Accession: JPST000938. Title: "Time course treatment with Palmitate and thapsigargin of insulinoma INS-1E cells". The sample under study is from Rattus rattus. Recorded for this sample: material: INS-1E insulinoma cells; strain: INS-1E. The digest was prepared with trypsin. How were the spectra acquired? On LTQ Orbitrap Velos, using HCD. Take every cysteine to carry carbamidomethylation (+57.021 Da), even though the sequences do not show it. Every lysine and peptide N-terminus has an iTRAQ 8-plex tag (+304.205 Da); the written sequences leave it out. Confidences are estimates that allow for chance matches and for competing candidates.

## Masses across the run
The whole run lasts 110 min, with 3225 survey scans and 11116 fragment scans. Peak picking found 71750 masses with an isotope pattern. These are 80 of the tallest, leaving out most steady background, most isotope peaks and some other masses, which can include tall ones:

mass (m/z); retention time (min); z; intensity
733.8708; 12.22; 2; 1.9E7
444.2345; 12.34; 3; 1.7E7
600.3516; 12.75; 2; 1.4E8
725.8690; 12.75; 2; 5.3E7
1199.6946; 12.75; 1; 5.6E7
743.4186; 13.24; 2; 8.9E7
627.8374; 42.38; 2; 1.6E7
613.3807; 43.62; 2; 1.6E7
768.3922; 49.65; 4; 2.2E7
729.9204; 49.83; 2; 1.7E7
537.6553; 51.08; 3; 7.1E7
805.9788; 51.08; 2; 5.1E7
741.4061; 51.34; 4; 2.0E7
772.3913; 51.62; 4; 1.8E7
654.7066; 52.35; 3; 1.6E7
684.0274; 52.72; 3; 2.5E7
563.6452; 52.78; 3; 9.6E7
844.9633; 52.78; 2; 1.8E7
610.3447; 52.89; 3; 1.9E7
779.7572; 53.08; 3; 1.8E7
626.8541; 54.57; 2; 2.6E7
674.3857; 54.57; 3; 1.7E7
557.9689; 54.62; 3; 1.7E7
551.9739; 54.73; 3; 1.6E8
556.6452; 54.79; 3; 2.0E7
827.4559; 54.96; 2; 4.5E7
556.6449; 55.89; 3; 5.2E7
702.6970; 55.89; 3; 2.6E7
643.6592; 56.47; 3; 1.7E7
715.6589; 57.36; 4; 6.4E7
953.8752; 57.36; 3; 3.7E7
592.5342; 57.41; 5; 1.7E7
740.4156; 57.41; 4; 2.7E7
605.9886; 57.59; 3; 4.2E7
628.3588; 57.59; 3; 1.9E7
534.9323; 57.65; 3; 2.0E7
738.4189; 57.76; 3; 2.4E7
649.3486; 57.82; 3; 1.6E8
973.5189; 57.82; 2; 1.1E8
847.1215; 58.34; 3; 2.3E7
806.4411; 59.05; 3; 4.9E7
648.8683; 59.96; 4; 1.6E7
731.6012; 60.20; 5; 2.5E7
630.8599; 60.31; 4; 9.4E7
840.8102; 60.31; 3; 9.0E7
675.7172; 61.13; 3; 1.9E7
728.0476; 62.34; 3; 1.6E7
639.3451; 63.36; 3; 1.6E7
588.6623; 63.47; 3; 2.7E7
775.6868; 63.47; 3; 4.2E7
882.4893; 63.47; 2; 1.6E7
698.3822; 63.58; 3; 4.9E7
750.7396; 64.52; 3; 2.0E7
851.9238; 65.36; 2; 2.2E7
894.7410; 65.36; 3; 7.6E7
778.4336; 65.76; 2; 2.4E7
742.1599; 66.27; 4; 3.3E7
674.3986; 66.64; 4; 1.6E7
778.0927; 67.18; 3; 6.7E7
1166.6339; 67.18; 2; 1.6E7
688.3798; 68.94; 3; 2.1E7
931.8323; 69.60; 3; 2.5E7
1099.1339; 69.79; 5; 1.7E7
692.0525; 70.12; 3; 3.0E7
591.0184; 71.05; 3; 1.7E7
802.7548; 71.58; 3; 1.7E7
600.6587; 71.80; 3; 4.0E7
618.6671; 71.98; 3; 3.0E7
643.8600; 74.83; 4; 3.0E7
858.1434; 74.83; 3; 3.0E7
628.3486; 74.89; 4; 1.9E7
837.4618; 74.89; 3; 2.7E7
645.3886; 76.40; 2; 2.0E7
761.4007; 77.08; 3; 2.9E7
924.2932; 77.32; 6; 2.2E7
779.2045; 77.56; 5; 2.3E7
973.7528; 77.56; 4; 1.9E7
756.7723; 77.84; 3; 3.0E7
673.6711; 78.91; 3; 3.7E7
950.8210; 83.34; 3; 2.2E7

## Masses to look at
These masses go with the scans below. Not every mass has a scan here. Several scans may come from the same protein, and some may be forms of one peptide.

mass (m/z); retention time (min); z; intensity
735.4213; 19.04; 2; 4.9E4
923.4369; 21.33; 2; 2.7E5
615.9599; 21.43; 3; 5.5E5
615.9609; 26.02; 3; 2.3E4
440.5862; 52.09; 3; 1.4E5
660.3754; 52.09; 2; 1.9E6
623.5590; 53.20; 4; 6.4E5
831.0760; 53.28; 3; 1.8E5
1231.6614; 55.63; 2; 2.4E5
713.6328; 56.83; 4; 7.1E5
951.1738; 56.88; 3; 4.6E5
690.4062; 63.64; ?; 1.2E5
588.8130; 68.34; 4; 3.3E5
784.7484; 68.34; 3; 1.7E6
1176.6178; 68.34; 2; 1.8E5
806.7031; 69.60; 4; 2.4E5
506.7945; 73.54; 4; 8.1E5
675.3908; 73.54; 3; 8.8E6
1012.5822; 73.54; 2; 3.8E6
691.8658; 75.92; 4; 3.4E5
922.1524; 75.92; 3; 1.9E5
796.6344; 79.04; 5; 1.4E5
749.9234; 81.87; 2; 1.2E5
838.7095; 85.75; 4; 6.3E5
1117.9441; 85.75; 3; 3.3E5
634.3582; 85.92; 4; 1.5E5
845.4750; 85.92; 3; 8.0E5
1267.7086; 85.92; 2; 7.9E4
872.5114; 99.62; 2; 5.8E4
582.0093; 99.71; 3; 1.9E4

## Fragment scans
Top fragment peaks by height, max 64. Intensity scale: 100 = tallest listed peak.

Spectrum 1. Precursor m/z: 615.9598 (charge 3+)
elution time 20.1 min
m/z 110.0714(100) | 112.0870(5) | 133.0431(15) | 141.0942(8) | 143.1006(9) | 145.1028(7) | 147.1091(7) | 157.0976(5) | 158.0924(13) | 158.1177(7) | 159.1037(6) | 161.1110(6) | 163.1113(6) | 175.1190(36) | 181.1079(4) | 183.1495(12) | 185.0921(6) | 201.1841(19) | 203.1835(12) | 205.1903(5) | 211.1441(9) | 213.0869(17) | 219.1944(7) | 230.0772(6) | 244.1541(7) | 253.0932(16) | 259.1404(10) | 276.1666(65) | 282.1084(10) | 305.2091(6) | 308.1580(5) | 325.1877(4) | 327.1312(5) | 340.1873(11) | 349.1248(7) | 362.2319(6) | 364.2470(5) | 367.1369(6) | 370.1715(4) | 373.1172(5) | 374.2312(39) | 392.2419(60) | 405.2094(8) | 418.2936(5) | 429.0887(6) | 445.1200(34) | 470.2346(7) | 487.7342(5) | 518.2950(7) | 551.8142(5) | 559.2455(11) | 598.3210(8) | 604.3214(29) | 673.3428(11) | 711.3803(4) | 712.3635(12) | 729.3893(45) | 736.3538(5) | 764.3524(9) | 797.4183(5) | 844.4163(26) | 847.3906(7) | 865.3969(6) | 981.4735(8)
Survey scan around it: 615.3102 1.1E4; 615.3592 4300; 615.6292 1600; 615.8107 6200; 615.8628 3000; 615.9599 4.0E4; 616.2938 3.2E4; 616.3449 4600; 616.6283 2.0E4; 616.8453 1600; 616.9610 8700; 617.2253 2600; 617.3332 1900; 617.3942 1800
Interpreted peaks: y1 (175.1190) | y2 (276.1666) | y3 (405.2094) | y4 (518.2950) | y6 (729.3893) | y7 (844.4163) | y8 (981.4735) | b1 (392.2419) | b3 (604.3214) | b4 (764.3524) | b5 (865.3969) | b7²⁺ (559.2455) | y1-NH3 (158.0924) | y2-NH3 (259.1404) | y5-NH3 (598.3210) | y6-H2O (711.3803) | y6-NH3 (712.3635) | b5-H2O (847.3906) | a1 (364.2470) | a4 (736.3538) | int PL-CO (183.1495) | int PD-CO (185.0921) | int PL (211.1441) | int PD (213.0869) | int DN (230.0772) | int HD (253.0932) | int NPL (325.1877) | int DNP (327.1312) | int PLE (340.1873) | int HDN (367.1369) | int PDC (373.1172) | immonium H (110.0714) | immonium R-NH3 (112.0870) | immonium C(cam) (133.0431) | whole tag (305.2091)
Match: SPDCTHDNPLETR (99%)

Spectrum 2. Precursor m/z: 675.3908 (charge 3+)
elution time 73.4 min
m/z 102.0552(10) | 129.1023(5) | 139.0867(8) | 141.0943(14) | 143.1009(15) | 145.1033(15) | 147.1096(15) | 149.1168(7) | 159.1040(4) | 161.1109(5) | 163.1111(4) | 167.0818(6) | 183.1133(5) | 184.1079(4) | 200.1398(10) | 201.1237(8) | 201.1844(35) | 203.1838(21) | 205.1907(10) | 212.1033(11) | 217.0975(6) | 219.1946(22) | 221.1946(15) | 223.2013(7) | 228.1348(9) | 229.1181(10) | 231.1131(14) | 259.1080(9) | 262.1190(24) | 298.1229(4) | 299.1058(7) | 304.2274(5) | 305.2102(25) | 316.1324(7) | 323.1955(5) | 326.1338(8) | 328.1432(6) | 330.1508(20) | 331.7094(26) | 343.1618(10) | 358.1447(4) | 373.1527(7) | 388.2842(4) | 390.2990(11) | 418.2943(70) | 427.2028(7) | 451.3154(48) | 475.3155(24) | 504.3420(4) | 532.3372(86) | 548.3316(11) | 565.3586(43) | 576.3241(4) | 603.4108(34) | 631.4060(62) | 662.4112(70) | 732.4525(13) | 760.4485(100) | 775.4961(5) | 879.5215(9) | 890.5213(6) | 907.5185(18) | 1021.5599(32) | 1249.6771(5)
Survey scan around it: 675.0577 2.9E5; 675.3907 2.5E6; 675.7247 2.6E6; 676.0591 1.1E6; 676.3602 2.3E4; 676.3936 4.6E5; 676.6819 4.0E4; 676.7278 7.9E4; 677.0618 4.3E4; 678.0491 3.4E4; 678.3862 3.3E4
Interpreted peaks: y1 (451.3154) | y2 (565.3586) | y3 (662.4112) | y3²⁺ (331.7094) | y4 (775.4961) | y5 (890.5213) | b1 (418.2943) | b2 (475.3155) | b3 (532.3372) | b4 (631.4060) | b5 (760.4485) | b6 (907.5185) | b7 (1021.5599) | b9 (1249.6771) | y2-NH3 (548.3316) | y3-NH3²⁺ (323.1955) | a1 (390.2990) | a3 (504.3420) | a4 (603.4108) | a5 (732.4525) | a6 (879.5215) | int PN-CO (184.1079) | int NI-CO (200.1398) | int VE-CO (201.1237) | int PN (212.1033) | int NI (228.1348) | int VE (229.1181) | int FN (262.1190) | int NID (343.1618) | immonium E (102.0552) | whole tag (305.2102)
Match: LGGVEFNIDLPNK (99%)

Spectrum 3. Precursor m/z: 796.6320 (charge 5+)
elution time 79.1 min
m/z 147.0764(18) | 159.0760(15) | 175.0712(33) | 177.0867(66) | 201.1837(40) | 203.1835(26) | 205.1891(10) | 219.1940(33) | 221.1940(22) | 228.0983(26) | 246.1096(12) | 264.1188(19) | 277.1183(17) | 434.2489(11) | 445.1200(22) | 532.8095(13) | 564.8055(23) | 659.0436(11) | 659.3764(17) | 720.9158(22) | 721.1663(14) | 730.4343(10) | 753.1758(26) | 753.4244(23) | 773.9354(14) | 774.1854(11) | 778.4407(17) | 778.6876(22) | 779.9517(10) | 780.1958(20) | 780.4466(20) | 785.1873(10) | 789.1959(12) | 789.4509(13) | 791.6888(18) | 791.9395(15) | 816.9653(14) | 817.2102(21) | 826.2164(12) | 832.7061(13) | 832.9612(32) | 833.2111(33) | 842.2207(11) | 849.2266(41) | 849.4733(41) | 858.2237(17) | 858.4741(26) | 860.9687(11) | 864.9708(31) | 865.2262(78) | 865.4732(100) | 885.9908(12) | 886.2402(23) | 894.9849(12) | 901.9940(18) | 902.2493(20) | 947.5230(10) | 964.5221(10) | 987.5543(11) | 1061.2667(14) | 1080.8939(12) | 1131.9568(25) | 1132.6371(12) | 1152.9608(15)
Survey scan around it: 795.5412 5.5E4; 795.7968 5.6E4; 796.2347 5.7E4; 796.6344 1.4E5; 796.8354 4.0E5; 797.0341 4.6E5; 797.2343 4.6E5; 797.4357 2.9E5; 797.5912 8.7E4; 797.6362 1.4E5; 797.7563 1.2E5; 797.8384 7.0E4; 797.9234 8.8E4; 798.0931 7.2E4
Interpreted peaks: none made
Match: unidentified

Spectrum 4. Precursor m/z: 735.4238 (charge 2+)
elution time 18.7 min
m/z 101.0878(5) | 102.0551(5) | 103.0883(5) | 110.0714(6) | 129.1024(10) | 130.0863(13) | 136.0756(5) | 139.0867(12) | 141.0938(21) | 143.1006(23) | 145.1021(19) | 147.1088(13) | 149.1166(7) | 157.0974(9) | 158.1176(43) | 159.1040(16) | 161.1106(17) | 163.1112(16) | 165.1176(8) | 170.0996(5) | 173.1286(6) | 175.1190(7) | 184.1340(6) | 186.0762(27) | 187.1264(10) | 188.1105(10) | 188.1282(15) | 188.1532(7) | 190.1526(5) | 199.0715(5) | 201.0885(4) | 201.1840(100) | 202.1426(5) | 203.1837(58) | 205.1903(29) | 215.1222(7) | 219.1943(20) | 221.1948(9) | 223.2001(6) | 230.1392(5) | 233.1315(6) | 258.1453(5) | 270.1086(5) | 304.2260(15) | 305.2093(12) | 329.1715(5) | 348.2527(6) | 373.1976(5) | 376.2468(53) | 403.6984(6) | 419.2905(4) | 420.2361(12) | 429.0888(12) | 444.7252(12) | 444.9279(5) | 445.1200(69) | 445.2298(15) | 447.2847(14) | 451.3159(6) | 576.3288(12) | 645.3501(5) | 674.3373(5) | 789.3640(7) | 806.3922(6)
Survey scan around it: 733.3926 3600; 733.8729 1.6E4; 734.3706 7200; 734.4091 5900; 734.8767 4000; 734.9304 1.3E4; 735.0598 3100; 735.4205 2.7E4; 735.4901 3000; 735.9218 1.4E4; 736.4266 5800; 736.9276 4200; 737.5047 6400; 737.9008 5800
Interpreted peaks: y1 (451.3159) | b1 (376.2468) | b2 (447.2847) | b3 (576.3288) | b4-H2O (645.3501) | a1 (348.2527) | a2 (419.2905) | immonium E (102.0551) | whole tag (305.2093)
Match: AAESIDQK (90%)

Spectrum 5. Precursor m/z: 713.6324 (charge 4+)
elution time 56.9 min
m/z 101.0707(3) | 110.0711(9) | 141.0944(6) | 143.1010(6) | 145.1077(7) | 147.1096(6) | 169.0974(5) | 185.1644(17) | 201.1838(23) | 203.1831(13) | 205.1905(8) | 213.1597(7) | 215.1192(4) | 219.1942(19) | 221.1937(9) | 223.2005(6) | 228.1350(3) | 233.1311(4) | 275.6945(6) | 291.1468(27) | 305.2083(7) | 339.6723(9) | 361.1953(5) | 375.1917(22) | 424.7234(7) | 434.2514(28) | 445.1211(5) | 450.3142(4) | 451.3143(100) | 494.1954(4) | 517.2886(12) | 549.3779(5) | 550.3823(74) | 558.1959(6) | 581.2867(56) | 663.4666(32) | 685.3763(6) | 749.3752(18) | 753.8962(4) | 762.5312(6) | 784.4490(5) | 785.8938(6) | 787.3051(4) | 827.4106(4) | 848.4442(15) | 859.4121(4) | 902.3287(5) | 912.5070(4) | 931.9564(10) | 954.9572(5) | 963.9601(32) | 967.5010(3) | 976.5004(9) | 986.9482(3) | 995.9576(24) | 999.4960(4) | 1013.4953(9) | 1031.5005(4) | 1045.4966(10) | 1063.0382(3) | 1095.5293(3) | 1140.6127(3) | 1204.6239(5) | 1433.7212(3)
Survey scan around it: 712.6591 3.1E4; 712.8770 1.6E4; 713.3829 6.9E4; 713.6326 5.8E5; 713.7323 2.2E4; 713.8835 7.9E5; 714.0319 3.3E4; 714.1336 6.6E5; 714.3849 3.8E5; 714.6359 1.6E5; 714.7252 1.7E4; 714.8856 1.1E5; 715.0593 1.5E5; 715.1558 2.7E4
Interpreted peaks: y1 (451.3143) | y2 (550.3823) | y2²⁺ (275.6945) | y3 (663.4666) | y4 (762.5312) | b1 (434.2514) | b2 (581.2867) | b4 (749.3752) | b5 (848.4442) | b6 (976.5004) | b8 (1204.6239) | b10 (1433.7212) | b11²⁺ (785.8938) | b12²⁺ (859.4121) | b15²⁺ (995.9576) | b16²⁺ (1045.4966) | b2-CH4SO (517.2886) | b4-CH4SO (685.3763) | b5-CH4SO (784.4490) | b6-CH4SO (912.5070) | b8-CH4SO (1140.6127) | b15-H2O²⁺ (986.9482) | int PA (169.0974) | int VI-CO (185.1644) | int VI (213.1597) | int VQ (228.1350) | immonium Q (101.0707) | immonium H (110.0711) | whole tag (305.2083)
Match: EM[Oxidation]PAVQLDTQHM[Oxidation]GTDVVIVK (99%)

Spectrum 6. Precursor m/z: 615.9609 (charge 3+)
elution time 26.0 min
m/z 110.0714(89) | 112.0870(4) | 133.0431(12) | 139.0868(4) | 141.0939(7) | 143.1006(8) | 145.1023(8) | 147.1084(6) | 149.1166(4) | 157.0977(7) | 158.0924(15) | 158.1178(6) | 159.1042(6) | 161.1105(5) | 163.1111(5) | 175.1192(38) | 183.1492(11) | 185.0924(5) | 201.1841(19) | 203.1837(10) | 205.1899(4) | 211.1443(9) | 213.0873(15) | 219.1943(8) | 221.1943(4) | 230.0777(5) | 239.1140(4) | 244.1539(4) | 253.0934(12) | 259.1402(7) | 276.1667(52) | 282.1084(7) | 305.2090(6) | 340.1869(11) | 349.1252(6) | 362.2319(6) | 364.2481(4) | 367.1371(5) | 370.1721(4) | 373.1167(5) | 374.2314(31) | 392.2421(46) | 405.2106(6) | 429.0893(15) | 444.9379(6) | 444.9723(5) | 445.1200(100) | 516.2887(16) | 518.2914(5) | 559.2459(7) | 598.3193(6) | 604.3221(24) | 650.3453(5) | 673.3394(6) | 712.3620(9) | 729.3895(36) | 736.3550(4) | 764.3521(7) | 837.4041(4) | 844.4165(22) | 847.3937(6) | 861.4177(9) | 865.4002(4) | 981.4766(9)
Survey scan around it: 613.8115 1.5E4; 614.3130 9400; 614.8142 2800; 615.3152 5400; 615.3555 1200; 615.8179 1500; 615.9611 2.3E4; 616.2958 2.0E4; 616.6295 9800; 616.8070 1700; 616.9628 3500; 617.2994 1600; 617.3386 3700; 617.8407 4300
The same precursor as scan 1, but 6 min later. Recurring here: that scan's b7²⁺, y1, y2, y3, y4, y6, y7 and y8.
Interpreted peaks: y1 (175.1192) | y2 (276.1667) | y3 (405.2106) | y4 (518.2914) | y6 (729.3895) | y7 (844.4165) | y8 (981.4766) | b1 (392.2421) | b3 (604.3221) | b4 (764.3521) | b5 (865.4002) | b7²⁺ (559.2459) | y1-NH3 (158.0924) | y2-NH3 (259.1402) | y5-NH3 (598.3193) | y6-NH3 (712.3620) | b5-H2O (847.3937) | a1 (364.2481) | a4 (736.3550) | a5 (837.4041) | int PL-CO (183.1492) | int PD-CO (185.0924) | int PL (211.1443) | int PD (213.0873) | int DN (230.0777) | int TH (239.1140) | int HD (253.0934) | int PLE (340.1869) | int HDN (367.1371) | int PDC (373.1167) | immonium H (110.0714) | immonium R-NH3 (112.0870) | immonium C(cam) (133.0431) | whole tag (305.2090)
Match: SPDCTHDNPLETR (99%)

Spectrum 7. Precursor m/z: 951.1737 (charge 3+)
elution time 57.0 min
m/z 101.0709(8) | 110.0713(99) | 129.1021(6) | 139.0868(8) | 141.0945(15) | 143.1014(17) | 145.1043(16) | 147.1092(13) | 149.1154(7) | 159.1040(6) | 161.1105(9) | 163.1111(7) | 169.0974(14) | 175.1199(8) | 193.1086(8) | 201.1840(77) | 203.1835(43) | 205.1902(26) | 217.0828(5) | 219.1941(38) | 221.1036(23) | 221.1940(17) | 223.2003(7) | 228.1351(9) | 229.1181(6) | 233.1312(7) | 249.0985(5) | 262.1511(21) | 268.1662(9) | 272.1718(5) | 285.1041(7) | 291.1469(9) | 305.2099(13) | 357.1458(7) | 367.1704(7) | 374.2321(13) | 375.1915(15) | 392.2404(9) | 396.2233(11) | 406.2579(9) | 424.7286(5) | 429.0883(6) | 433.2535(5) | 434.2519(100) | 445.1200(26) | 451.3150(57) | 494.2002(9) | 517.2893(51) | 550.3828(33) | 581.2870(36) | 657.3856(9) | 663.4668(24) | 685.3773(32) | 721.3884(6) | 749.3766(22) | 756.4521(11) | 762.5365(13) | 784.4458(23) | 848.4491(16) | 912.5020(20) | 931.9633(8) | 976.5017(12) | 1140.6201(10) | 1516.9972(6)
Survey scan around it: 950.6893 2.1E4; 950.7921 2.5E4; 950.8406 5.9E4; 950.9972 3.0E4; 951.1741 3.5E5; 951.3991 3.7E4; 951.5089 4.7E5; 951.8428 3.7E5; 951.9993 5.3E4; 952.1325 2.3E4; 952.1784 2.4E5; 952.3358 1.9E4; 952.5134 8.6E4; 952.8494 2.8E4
The same neutral mass as scan 5, at another charge and at about the same time. The peaks in common include scan 5's b2, b4, b5, b6, y1, y2, y3 and y4.
Interpreted peaks: y1 (451.3150) | y2 (550.3828) | y3 (663.4668) | y4 (762.5365) | b1 (434.2519) | b2 (581.2870) | b4 (749.3766) | b5 (848.4491) | b6 (976.5017) | b2-CH4SO (517.2893) | b4-CH4SO (685.3773) | b5-CH4SO (784.4458) | b6-CH4SO (912.5020) | b8-CH4SO (1140.6201) | a1 (406.2579) | a4 (721.3884) | int PAV (268.1662) | int TQH (367.1704) | int PAVQ (396.2233) | immonium Q (101.0709) | immonium H (110.0713) | whole tag (305.2099)
Match: EM[Oxidation]PAVQLDTQHM[Oxidation]GTDVVIVK (90%)

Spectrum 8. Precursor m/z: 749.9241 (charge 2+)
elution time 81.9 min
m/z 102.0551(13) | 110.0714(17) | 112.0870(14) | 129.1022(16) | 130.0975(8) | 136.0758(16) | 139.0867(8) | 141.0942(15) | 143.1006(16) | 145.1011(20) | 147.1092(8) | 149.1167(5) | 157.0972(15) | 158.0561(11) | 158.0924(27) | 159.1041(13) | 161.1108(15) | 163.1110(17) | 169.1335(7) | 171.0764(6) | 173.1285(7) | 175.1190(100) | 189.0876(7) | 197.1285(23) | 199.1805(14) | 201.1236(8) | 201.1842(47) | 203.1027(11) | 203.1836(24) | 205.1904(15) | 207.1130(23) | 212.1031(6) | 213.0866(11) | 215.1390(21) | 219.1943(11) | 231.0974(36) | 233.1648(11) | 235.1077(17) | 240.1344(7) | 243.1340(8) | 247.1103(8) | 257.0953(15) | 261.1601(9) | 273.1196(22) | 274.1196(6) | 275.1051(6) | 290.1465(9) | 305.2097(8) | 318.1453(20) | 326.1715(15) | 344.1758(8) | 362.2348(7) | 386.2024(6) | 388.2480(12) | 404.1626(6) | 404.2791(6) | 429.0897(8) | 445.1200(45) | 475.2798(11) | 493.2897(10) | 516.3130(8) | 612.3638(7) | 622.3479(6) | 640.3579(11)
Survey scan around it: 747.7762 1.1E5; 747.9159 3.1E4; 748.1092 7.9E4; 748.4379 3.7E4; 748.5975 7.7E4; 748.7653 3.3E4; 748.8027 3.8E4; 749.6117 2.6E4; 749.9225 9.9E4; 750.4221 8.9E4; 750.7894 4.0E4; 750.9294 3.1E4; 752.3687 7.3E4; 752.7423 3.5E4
Interpreted peaks: y1 (175.1190) | y2 (290.1465) | y4 (516.3130) | b2 (493.2897) | b3 (640.3579) | y1-NH3 (158.0924) | y2-NH3 (273.1196) | y3-NH3 (386.2024) | b2-H2O (475.2798) | b3-H2O (622.3479) | a3 (612.3638) | int LTE-H2O (326.1715) | int LTE (344.1758) | immonium E (102.0551) | immonium R-NH3 (112.0870) | whole tag (305.2097) | y2-NH3+i (274.1196)
Match: TSFLTELIDR (99%)

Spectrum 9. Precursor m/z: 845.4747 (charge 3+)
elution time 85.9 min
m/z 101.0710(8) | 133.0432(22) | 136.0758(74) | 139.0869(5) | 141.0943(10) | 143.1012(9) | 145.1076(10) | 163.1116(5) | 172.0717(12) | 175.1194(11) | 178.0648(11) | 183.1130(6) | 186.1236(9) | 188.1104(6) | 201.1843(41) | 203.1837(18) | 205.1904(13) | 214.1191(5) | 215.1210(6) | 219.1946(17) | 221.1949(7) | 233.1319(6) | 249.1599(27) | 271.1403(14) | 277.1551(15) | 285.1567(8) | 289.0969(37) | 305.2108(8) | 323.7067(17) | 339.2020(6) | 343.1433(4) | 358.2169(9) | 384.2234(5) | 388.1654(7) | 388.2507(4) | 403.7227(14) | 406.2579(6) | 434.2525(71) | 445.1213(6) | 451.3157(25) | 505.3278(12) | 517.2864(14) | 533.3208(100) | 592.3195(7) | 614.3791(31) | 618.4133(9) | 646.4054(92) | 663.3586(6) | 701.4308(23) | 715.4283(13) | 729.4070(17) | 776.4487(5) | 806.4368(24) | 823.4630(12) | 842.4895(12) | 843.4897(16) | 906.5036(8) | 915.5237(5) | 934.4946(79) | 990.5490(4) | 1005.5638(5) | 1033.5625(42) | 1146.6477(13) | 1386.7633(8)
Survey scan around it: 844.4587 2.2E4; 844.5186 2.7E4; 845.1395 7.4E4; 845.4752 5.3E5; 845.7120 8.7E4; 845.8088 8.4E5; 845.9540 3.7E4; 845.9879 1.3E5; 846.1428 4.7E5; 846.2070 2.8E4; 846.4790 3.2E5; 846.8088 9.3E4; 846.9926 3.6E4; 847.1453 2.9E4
Interpreted peaks: y1 (451.3157) | y2 (614.3791) | y3 (729.4070) | y4 (842.4895) | b1 (434.2525) | b2 (533.3208) | b3 (646.4054) | b4 (806.4368) | b5 (934.4946) | b6 (1033.5625) | b7 (1146.6477) | a1 (406.2579) | a2 (505.3278) | a3 (618.4133) | a5 (906.5036) | a6 (1005.5638) | int GN (172.0717) | int NV-CO (186.1236) | int NV (214.1191) | int LY-CO (249.1599) | int GNV (271.1403) | int LY (277.1551) | int LGN (285.1567) | int CQ (289.0969) | int LGNV (384.2234) | int CQV (388.1654) | immonium Q (101.0710) | immonium C(cam) (133.0432) | immonium Y (136.0758) | whole tag (305.2108)
Match: EVICQVLYLGNVIDYK (99%)

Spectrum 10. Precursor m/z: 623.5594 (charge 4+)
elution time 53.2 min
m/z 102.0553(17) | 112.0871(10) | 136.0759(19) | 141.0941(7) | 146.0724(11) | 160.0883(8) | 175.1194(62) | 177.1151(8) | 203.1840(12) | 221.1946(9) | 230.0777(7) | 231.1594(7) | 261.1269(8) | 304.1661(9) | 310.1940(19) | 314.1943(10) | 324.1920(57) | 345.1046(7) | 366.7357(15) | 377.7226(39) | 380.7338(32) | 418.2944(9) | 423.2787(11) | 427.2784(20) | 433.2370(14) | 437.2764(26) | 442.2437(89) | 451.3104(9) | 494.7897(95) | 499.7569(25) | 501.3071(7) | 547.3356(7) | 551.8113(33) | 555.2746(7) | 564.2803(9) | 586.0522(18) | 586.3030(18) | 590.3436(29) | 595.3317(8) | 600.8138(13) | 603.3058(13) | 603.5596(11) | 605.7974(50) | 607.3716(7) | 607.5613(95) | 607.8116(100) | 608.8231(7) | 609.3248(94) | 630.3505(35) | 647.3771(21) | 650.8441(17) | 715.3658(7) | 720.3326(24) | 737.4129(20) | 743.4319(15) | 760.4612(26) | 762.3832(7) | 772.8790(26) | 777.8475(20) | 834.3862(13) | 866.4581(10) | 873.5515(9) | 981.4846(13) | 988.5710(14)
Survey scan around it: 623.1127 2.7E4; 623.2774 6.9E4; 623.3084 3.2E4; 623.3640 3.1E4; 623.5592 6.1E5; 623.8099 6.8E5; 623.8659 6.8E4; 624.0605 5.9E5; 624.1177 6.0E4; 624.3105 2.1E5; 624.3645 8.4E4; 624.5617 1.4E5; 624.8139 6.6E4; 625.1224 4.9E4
Interpreted peaks: y1 (175.1194) | y4 (607.3716) | y5²⁺ (377.7226) | y6²⁺ (442.2437) | y7²⁺ (499.7569) | y8²⁺ (564.2803) | b1²⁺ (231.1594) | b3 (647.3771) | b3²⁺ (324.1920) | b4 (760.4612) | b4²⁺ (380.7338) | b5 (873.5515) | b5²⁺ (437.2764) | b6 (988.5710) | b6²⁺ (494.7897) | b7²⁺ (551.8113) | b8²⁺ (609.3248) | y2-NH3 (314.1943) | y3-NH3 (427.2784) | y4-NH3 (590.3436) | y5-NH3 (737.4129) | y6-NH3 (866.4581) | y6-H2O²⁺ (433.2370) | y7-NH3 (981.4846) | y8-H2O²⁺ (555.2746) | b2-NH3 (501.3071) | b3-NH3 (630.3505) | b4-NH3 (743.4319) | b8-NH3²⁺ (600.8138) | prec-CH4SO⁴⁺ (607.5613) | int DN (230.0777) | int DND (345.1046) | immonium E (102.0553) | immonium R-NH3 (112.0871) | immonium Y (136.0759) | prec-CH4SO⁴⁺+i (607.8116)
Match: RGEIIDNDM[Oxidation]EDEFYLRR (99%)

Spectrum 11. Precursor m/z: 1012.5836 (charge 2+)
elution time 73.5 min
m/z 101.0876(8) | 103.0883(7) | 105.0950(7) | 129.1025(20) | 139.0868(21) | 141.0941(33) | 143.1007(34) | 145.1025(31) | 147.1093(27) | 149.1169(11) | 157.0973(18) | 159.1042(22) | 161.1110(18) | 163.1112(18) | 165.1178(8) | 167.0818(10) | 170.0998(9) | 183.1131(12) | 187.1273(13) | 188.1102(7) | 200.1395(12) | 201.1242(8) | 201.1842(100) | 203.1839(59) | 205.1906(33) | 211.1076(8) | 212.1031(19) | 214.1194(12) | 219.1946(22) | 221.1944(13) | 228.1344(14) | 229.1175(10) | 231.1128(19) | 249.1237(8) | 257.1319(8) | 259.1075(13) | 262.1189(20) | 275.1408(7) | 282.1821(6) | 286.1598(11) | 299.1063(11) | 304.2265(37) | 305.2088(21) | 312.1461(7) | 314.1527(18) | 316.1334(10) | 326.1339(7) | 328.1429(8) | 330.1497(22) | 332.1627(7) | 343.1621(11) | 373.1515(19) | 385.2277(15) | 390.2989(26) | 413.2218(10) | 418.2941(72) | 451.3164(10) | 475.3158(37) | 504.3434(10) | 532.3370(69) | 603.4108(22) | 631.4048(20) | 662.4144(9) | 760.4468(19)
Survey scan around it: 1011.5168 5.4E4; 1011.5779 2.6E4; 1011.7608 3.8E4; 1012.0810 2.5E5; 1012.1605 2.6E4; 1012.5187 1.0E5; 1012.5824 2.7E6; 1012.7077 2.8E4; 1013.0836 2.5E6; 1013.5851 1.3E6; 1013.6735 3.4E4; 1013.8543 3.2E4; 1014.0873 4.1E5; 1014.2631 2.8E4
Same neutral mass as scan 2, at another charge and at about the same time. Recurring here: scan 2's b1, b2, b3, b4, b5, y1 and y3.
Interpreted peaks: y1 (451.3164) | y3 (662.4144) | b1 (418.2941) | b2 (475.3158) | b3 (532.3370) | b4 (631.4048) | b5 (760.4468) | a1 (390.2989) | a3 (504.3434) | a4 (603.4108) | int GGV (214.1194) | int NID (343.1621) | whole tag (305.2088)
Match: LGGVEFNIDLPNK (99%)

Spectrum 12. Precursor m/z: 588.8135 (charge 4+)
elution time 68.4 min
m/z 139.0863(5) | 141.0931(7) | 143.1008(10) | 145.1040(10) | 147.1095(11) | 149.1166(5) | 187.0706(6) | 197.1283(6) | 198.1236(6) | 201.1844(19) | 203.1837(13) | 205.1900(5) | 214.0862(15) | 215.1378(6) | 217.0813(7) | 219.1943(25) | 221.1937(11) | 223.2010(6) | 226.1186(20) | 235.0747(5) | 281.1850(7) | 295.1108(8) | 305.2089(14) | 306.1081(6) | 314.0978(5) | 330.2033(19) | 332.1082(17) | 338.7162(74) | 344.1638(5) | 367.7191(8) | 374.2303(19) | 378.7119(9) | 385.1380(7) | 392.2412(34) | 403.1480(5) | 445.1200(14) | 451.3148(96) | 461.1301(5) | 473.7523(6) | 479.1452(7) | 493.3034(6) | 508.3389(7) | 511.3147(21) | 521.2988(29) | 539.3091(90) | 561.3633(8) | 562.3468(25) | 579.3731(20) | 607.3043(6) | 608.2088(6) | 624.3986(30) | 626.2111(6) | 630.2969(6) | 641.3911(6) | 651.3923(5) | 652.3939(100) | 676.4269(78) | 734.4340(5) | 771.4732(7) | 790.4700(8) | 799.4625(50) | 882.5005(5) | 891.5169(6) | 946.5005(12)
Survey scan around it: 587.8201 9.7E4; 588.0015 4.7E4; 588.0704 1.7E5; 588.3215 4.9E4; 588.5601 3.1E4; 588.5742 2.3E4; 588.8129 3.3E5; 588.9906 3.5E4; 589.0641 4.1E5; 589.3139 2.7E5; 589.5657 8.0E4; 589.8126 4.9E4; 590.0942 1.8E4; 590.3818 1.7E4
Interpreted peaks: y1 (451.3148) | y2 (579.3731) | y3 (676.4269) | y3²⁺ (338.7162) | y4 (790.4700) | y5 (891.5169) | b1 (392.2412) | b2 (539.3091) | b3 (652.3939) | b4 (799.4625) | b5 (946.5005) | y2-H2O (561.3633) | y2-NH3 (562.3468) | y3-NH3²⁺ (330.2033) | b2-H2O (521.2988) | b5-CH4SO (882.5005) | a2 (511.3147) | a3 (624.3986) | a4 (771.4732) | int DA (187.0706) | int LT-H2O (197.1283) | int PQ-CO (198.1236) | int LT (215.1378) | int SE (217.0813) | int PQ (226.1186) | int M[Oxidation]S (235.0747) | int FM[Oxidation] (295.1108) | int SED-H2O (314.0978) | int SED (332.1082) | int SEDA (403.1480) | int M[Oxidation]SED (479.1452) | whole tag (305.2089)
Match: SFIFM[Oxidation]SEDALTNPQK (99%)

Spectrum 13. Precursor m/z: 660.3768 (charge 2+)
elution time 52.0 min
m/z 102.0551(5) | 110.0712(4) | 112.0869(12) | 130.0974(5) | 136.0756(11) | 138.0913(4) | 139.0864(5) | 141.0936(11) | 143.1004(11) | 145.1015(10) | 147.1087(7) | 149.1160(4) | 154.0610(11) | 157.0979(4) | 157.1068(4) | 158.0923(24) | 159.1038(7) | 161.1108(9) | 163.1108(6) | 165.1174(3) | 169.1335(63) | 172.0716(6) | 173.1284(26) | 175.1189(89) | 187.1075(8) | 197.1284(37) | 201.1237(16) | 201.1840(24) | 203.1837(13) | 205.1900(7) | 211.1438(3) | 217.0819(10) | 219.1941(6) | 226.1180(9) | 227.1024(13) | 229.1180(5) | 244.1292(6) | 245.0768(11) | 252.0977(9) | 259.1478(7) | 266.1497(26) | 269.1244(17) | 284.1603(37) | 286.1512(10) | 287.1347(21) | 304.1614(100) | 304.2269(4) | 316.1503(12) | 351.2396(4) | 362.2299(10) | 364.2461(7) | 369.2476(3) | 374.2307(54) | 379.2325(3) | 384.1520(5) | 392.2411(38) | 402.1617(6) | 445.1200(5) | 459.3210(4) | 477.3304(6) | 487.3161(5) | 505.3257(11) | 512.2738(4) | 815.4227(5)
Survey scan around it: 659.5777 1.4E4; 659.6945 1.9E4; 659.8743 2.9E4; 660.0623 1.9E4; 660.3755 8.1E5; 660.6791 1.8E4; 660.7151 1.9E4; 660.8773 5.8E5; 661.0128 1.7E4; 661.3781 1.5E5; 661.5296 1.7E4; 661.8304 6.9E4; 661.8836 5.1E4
Interpreted peaks: y1 (175.1189) | y2 (304.1614) | y7 (815.4227) | b1 (392.2411) | b2 (505.3257) | y1-H2O (157.1068) | y1-NH3 (158.0923) | y2-H2O (286.1512) | y2-NH3 (287.1347) | y3-NH3 (402.1617) | b2-H2O (487.3161) | a1 (364.2461) | a2 (477.3304) | int PVS-H2O (266.1497) | int PVS (284.1603) | int SLD (316.1503) | int PVSLD (512.2738) | immonium E (102.0551) | immonium R-NH3 (112.0869)
Match: SIPVSLDER (99%)

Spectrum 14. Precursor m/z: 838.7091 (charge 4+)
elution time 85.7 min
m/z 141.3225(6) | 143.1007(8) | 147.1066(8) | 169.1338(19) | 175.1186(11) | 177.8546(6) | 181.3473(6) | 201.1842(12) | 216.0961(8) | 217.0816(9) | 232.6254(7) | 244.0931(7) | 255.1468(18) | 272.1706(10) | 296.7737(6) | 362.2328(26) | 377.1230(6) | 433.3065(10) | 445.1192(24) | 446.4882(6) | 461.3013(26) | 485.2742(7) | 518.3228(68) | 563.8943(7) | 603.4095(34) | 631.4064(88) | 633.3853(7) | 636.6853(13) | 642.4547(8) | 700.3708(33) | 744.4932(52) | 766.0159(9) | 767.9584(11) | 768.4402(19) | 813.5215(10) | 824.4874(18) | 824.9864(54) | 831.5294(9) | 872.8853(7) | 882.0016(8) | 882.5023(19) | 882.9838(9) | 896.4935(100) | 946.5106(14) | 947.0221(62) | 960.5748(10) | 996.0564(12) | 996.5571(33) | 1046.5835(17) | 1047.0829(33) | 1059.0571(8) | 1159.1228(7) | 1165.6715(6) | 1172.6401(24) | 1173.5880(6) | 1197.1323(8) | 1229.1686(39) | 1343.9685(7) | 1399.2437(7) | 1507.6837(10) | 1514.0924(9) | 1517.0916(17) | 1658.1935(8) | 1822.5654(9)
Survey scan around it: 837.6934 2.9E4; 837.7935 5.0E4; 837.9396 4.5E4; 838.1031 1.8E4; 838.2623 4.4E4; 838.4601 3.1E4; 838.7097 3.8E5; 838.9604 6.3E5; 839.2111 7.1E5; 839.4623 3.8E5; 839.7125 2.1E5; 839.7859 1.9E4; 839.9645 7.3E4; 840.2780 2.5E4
Interpreted peaks: y1 (175.1186) | y2 (272.1706) | y4 (485.2742) | y6 (700.3708) | y8 (896.4935) | y15²⁺ (824.4874) | y16²⁺ (882.0016) | y17²⁺ (946.5106) | y18²⁺ (996.0564) | y19²⁺ (1046.5835) | b1 (362.2328) | b2 (461.3013) | b3 (518.3228) | b4 (631.4064) | b5 (744.4932) | b6 (831.5294) | b7 (960.5748) | y2-NH3 (255.1468) | y21-H2O²⁺ (1159.1228) | b6-H2O (813.5215) | a2 (433.3065) | a4 (603.4095) | int SQ (216.0961) | int SE (217.0816) | int NE (244.0931) | y19²⁺+i (1047.0829)
Match: GVGIISEGNETVEDIAARLNIPVSQVNPR (99%)

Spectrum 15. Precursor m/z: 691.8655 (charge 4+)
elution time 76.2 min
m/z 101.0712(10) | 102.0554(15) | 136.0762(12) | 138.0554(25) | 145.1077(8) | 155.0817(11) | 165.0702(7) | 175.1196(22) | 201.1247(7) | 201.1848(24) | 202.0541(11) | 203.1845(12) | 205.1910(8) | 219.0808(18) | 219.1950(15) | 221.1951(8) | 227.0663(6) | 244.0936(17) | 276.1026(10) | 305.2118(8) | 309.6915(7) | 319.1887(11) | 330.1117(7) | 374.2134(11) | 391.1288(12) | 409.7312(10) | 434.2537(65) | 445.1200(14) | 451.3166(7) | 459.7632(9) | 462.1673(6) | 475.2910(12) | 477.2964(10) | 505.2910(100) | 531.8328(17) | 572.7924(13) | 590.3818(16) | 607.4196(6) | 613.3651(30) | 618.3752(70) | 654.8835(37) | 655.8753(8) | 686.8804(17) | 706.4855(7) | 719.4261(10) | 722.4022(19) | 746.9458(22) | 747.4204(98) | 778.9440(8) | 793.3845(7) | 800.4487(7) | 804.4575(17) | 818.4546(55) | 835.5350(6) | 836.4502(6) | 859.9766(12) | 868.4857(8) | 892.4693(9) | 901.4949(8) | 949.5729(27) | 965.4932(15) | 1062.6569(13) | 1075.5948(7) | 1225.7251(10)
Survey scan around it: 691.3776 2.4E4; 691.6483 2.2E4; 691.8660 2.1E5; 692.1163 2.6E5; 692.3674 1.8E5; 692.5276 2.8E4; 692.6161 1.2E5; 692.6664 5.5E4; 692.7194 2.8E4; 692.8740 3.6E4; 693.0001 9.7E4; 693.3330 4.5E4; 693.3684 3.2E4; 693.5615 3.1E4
Interpreted peaks: y1 (175.1196) | y2 (607.4196) | y3 (706.4855) | y4 (835.5350) | y5 (949.5729) | y5²⁺ (475.2910) | y6 (1062.6569) | y6²⁺ (531.8328) | y7 (1225.7251) | y7²⁺ (613.3651) | y8²⁺ (686.8804) | y9²⁺ (722.4022) | y10²⁺ (778.9440) | y11²⁺ (836.4502) | b1 (434.2537) | b2 (505.2910) | b3 (618.3752) | b4 (747.4204) | b5 (818.4546) | b6 (965.4932) | y8-CH4SO²⁺ (654.8835) | y10-CH4SO²⁺ (746.9458) | y11-CH4SO²⁺ (804.4575) | b5-H2O (800.4487) | b6-CH4SO (901.4949) | a2 (477.2964) | a3 (590.3818) | a4 (719.4261) | int AM[Oxidation] (219.0808) | int QD (244.0936) | int M[Oxidation]Q (276.1026) | int M[Oxidation]QD (391.1288) | int AM[Oxidation]QD (462.1673) | immonium Q (101.0712) | immonium E (102.0554) | immonium Y (136.0762) | whole tag (305.2118)
Match: EALEAM[Oxidation]QDLAM[Oxidation]YINEVKR (99%)

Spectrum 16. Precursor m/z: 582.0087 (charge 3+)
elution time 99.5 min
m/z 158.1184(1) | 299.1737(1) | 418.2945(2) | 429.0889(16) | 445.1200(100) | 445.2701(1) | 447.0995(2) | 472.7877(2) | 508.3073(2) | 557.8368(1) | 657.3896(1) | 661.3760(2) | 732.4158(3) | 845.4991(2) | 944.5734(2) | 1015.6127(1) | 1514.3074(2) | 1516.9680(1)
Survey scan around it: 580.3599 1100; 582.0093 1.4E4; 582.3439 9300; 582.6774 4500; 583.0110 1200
Interpreted peaks: b1 (418.2945) | b3 (661.3760) | b4 (732.4158) | b5 (845.4991) | b6 (944.5734) | b7 (1015.6127)
Match: INEAIVAVQAIIAD (90%)

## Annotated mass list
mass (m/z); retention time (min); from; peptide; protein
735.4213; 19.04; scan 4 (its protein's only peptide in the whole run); AAESIDQK; Fnbp1 (rests on one peptide)
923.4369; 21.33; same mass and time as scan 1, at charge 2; SPDCTHDNPLETR; Atp1a3
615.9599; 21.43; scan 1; SPDCTHDNPLETR; Atp1a3
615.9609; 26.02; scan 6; SPDCTHDNPLETR; Atp1a3
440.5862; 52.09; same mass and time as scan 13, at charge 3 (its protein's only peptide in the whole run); SIPVSLDER; Dmxl1 (rests on one peptide)
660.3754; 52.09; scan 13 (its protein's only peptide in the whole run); SIPVSLDER; Dmxl1 (rests on one peptide)
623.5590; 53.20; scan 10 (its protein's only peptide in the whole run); RGEIIDNDM[Oxidation]EDEFYLRR; Ctnnbl1 (rests on one peptide)
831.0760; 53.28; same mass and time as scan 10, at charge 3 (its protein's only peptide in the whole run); RGEIIDNDM[Oxidation]EDEFYLRR; Ctnnbl1 (rests on one peptide)
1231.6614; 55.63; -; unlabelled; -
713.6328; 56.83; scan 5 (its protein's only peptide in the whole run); EM[Oxidation]PAVQLDTQHM[Oxidation]GTDVVIVK; Spryd7 (rests on one peptide)
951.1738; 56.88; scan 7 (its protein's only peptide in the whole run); EM[Oxidation]PAVQLDTQHM[Oxidation]GTDVVIVK; Spryd7 (rests on one peptide)
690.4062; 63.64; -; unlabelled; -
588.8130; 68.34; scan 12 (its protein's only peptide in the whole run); SFIFM[Oxidation]SEDALTNPQK; Arb2a (rests on one peptide)
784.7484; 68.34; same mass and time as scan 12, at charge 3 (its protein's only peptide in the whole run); SFIFM[Oxidation]SEDALTNPQK; Arb2a (rests on one peptide)
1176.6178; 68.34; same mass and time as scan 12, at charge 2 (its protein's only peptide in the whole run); SFIFM[Oxidation]SEDALTNPQK; Arb2a (rests on one peptide)
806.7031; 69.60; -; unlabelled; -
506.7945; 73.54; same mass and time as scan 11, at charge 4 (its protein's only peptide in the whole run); LGGVEFNIDLPNK; Atox1 (rests on one peptide)
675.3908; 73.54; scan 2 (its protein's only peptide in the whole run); LGGVEFNIDLPNK; Atox1 (rests on one peptide)
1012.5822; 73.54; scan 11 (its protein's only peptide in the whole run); LGGVEFNIDLPNK; Atox1 (rests on one peptide)
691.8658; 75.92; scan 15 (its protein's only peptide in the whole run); EALEAM[Oxidation]QDLAM[Oxidation]YINEVKR; Vav2 (rests on one peptide)
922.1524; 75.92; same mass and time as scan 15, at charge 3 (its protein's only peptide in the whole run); EALEAM[Oxidation]QDLAM[Oxidation]YINEVKR; Vav2 (rests on one peptide)
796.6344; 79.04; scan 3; unlabelled; -
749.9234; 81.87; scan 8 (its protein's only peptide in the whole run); TSFLTELIDR; Stk25 (rests on one peptide)
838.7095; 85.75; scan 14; GVGIISEGNETVEDIAARLNIPVSQVNPR; Atp1a3 (or a close relative)
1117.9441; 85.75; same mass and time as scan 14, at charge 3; GVGIISEGNETVEDIAARLNIPVSQVNPR; Atp1a3 (or a close relative)
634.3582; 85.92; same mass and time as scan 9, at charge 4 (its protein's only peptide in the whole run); EVICQVLYLGNVIDYK; Cd200 (rests on one peptide)
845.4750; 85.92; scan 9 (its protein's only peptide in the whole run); EVICQVLYLGNVIDYK; Cd200 (rests on one peptide)
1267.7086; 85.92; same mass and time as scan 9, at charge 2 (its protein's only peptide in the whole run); EVICQVLYLGNVIDYK; Cd200 (rests on one peptide)
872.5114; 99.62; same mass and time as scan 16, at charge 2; INEAIVAVQAIIAD; Rtraf
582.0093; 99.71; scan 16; INEAIVAVQAIIAD; Rtraf

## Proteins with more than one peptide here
- Scans 1, 6 and 14: 2 peptides of Sodium/potassium-transporting ATPase subunit alpha-3 (Atp1a3, P06687, Rattus norvegicus). These scans cover residues 218-230 and 620-648 of its 1013 residues. 1 of the peptides could also come from a close relative.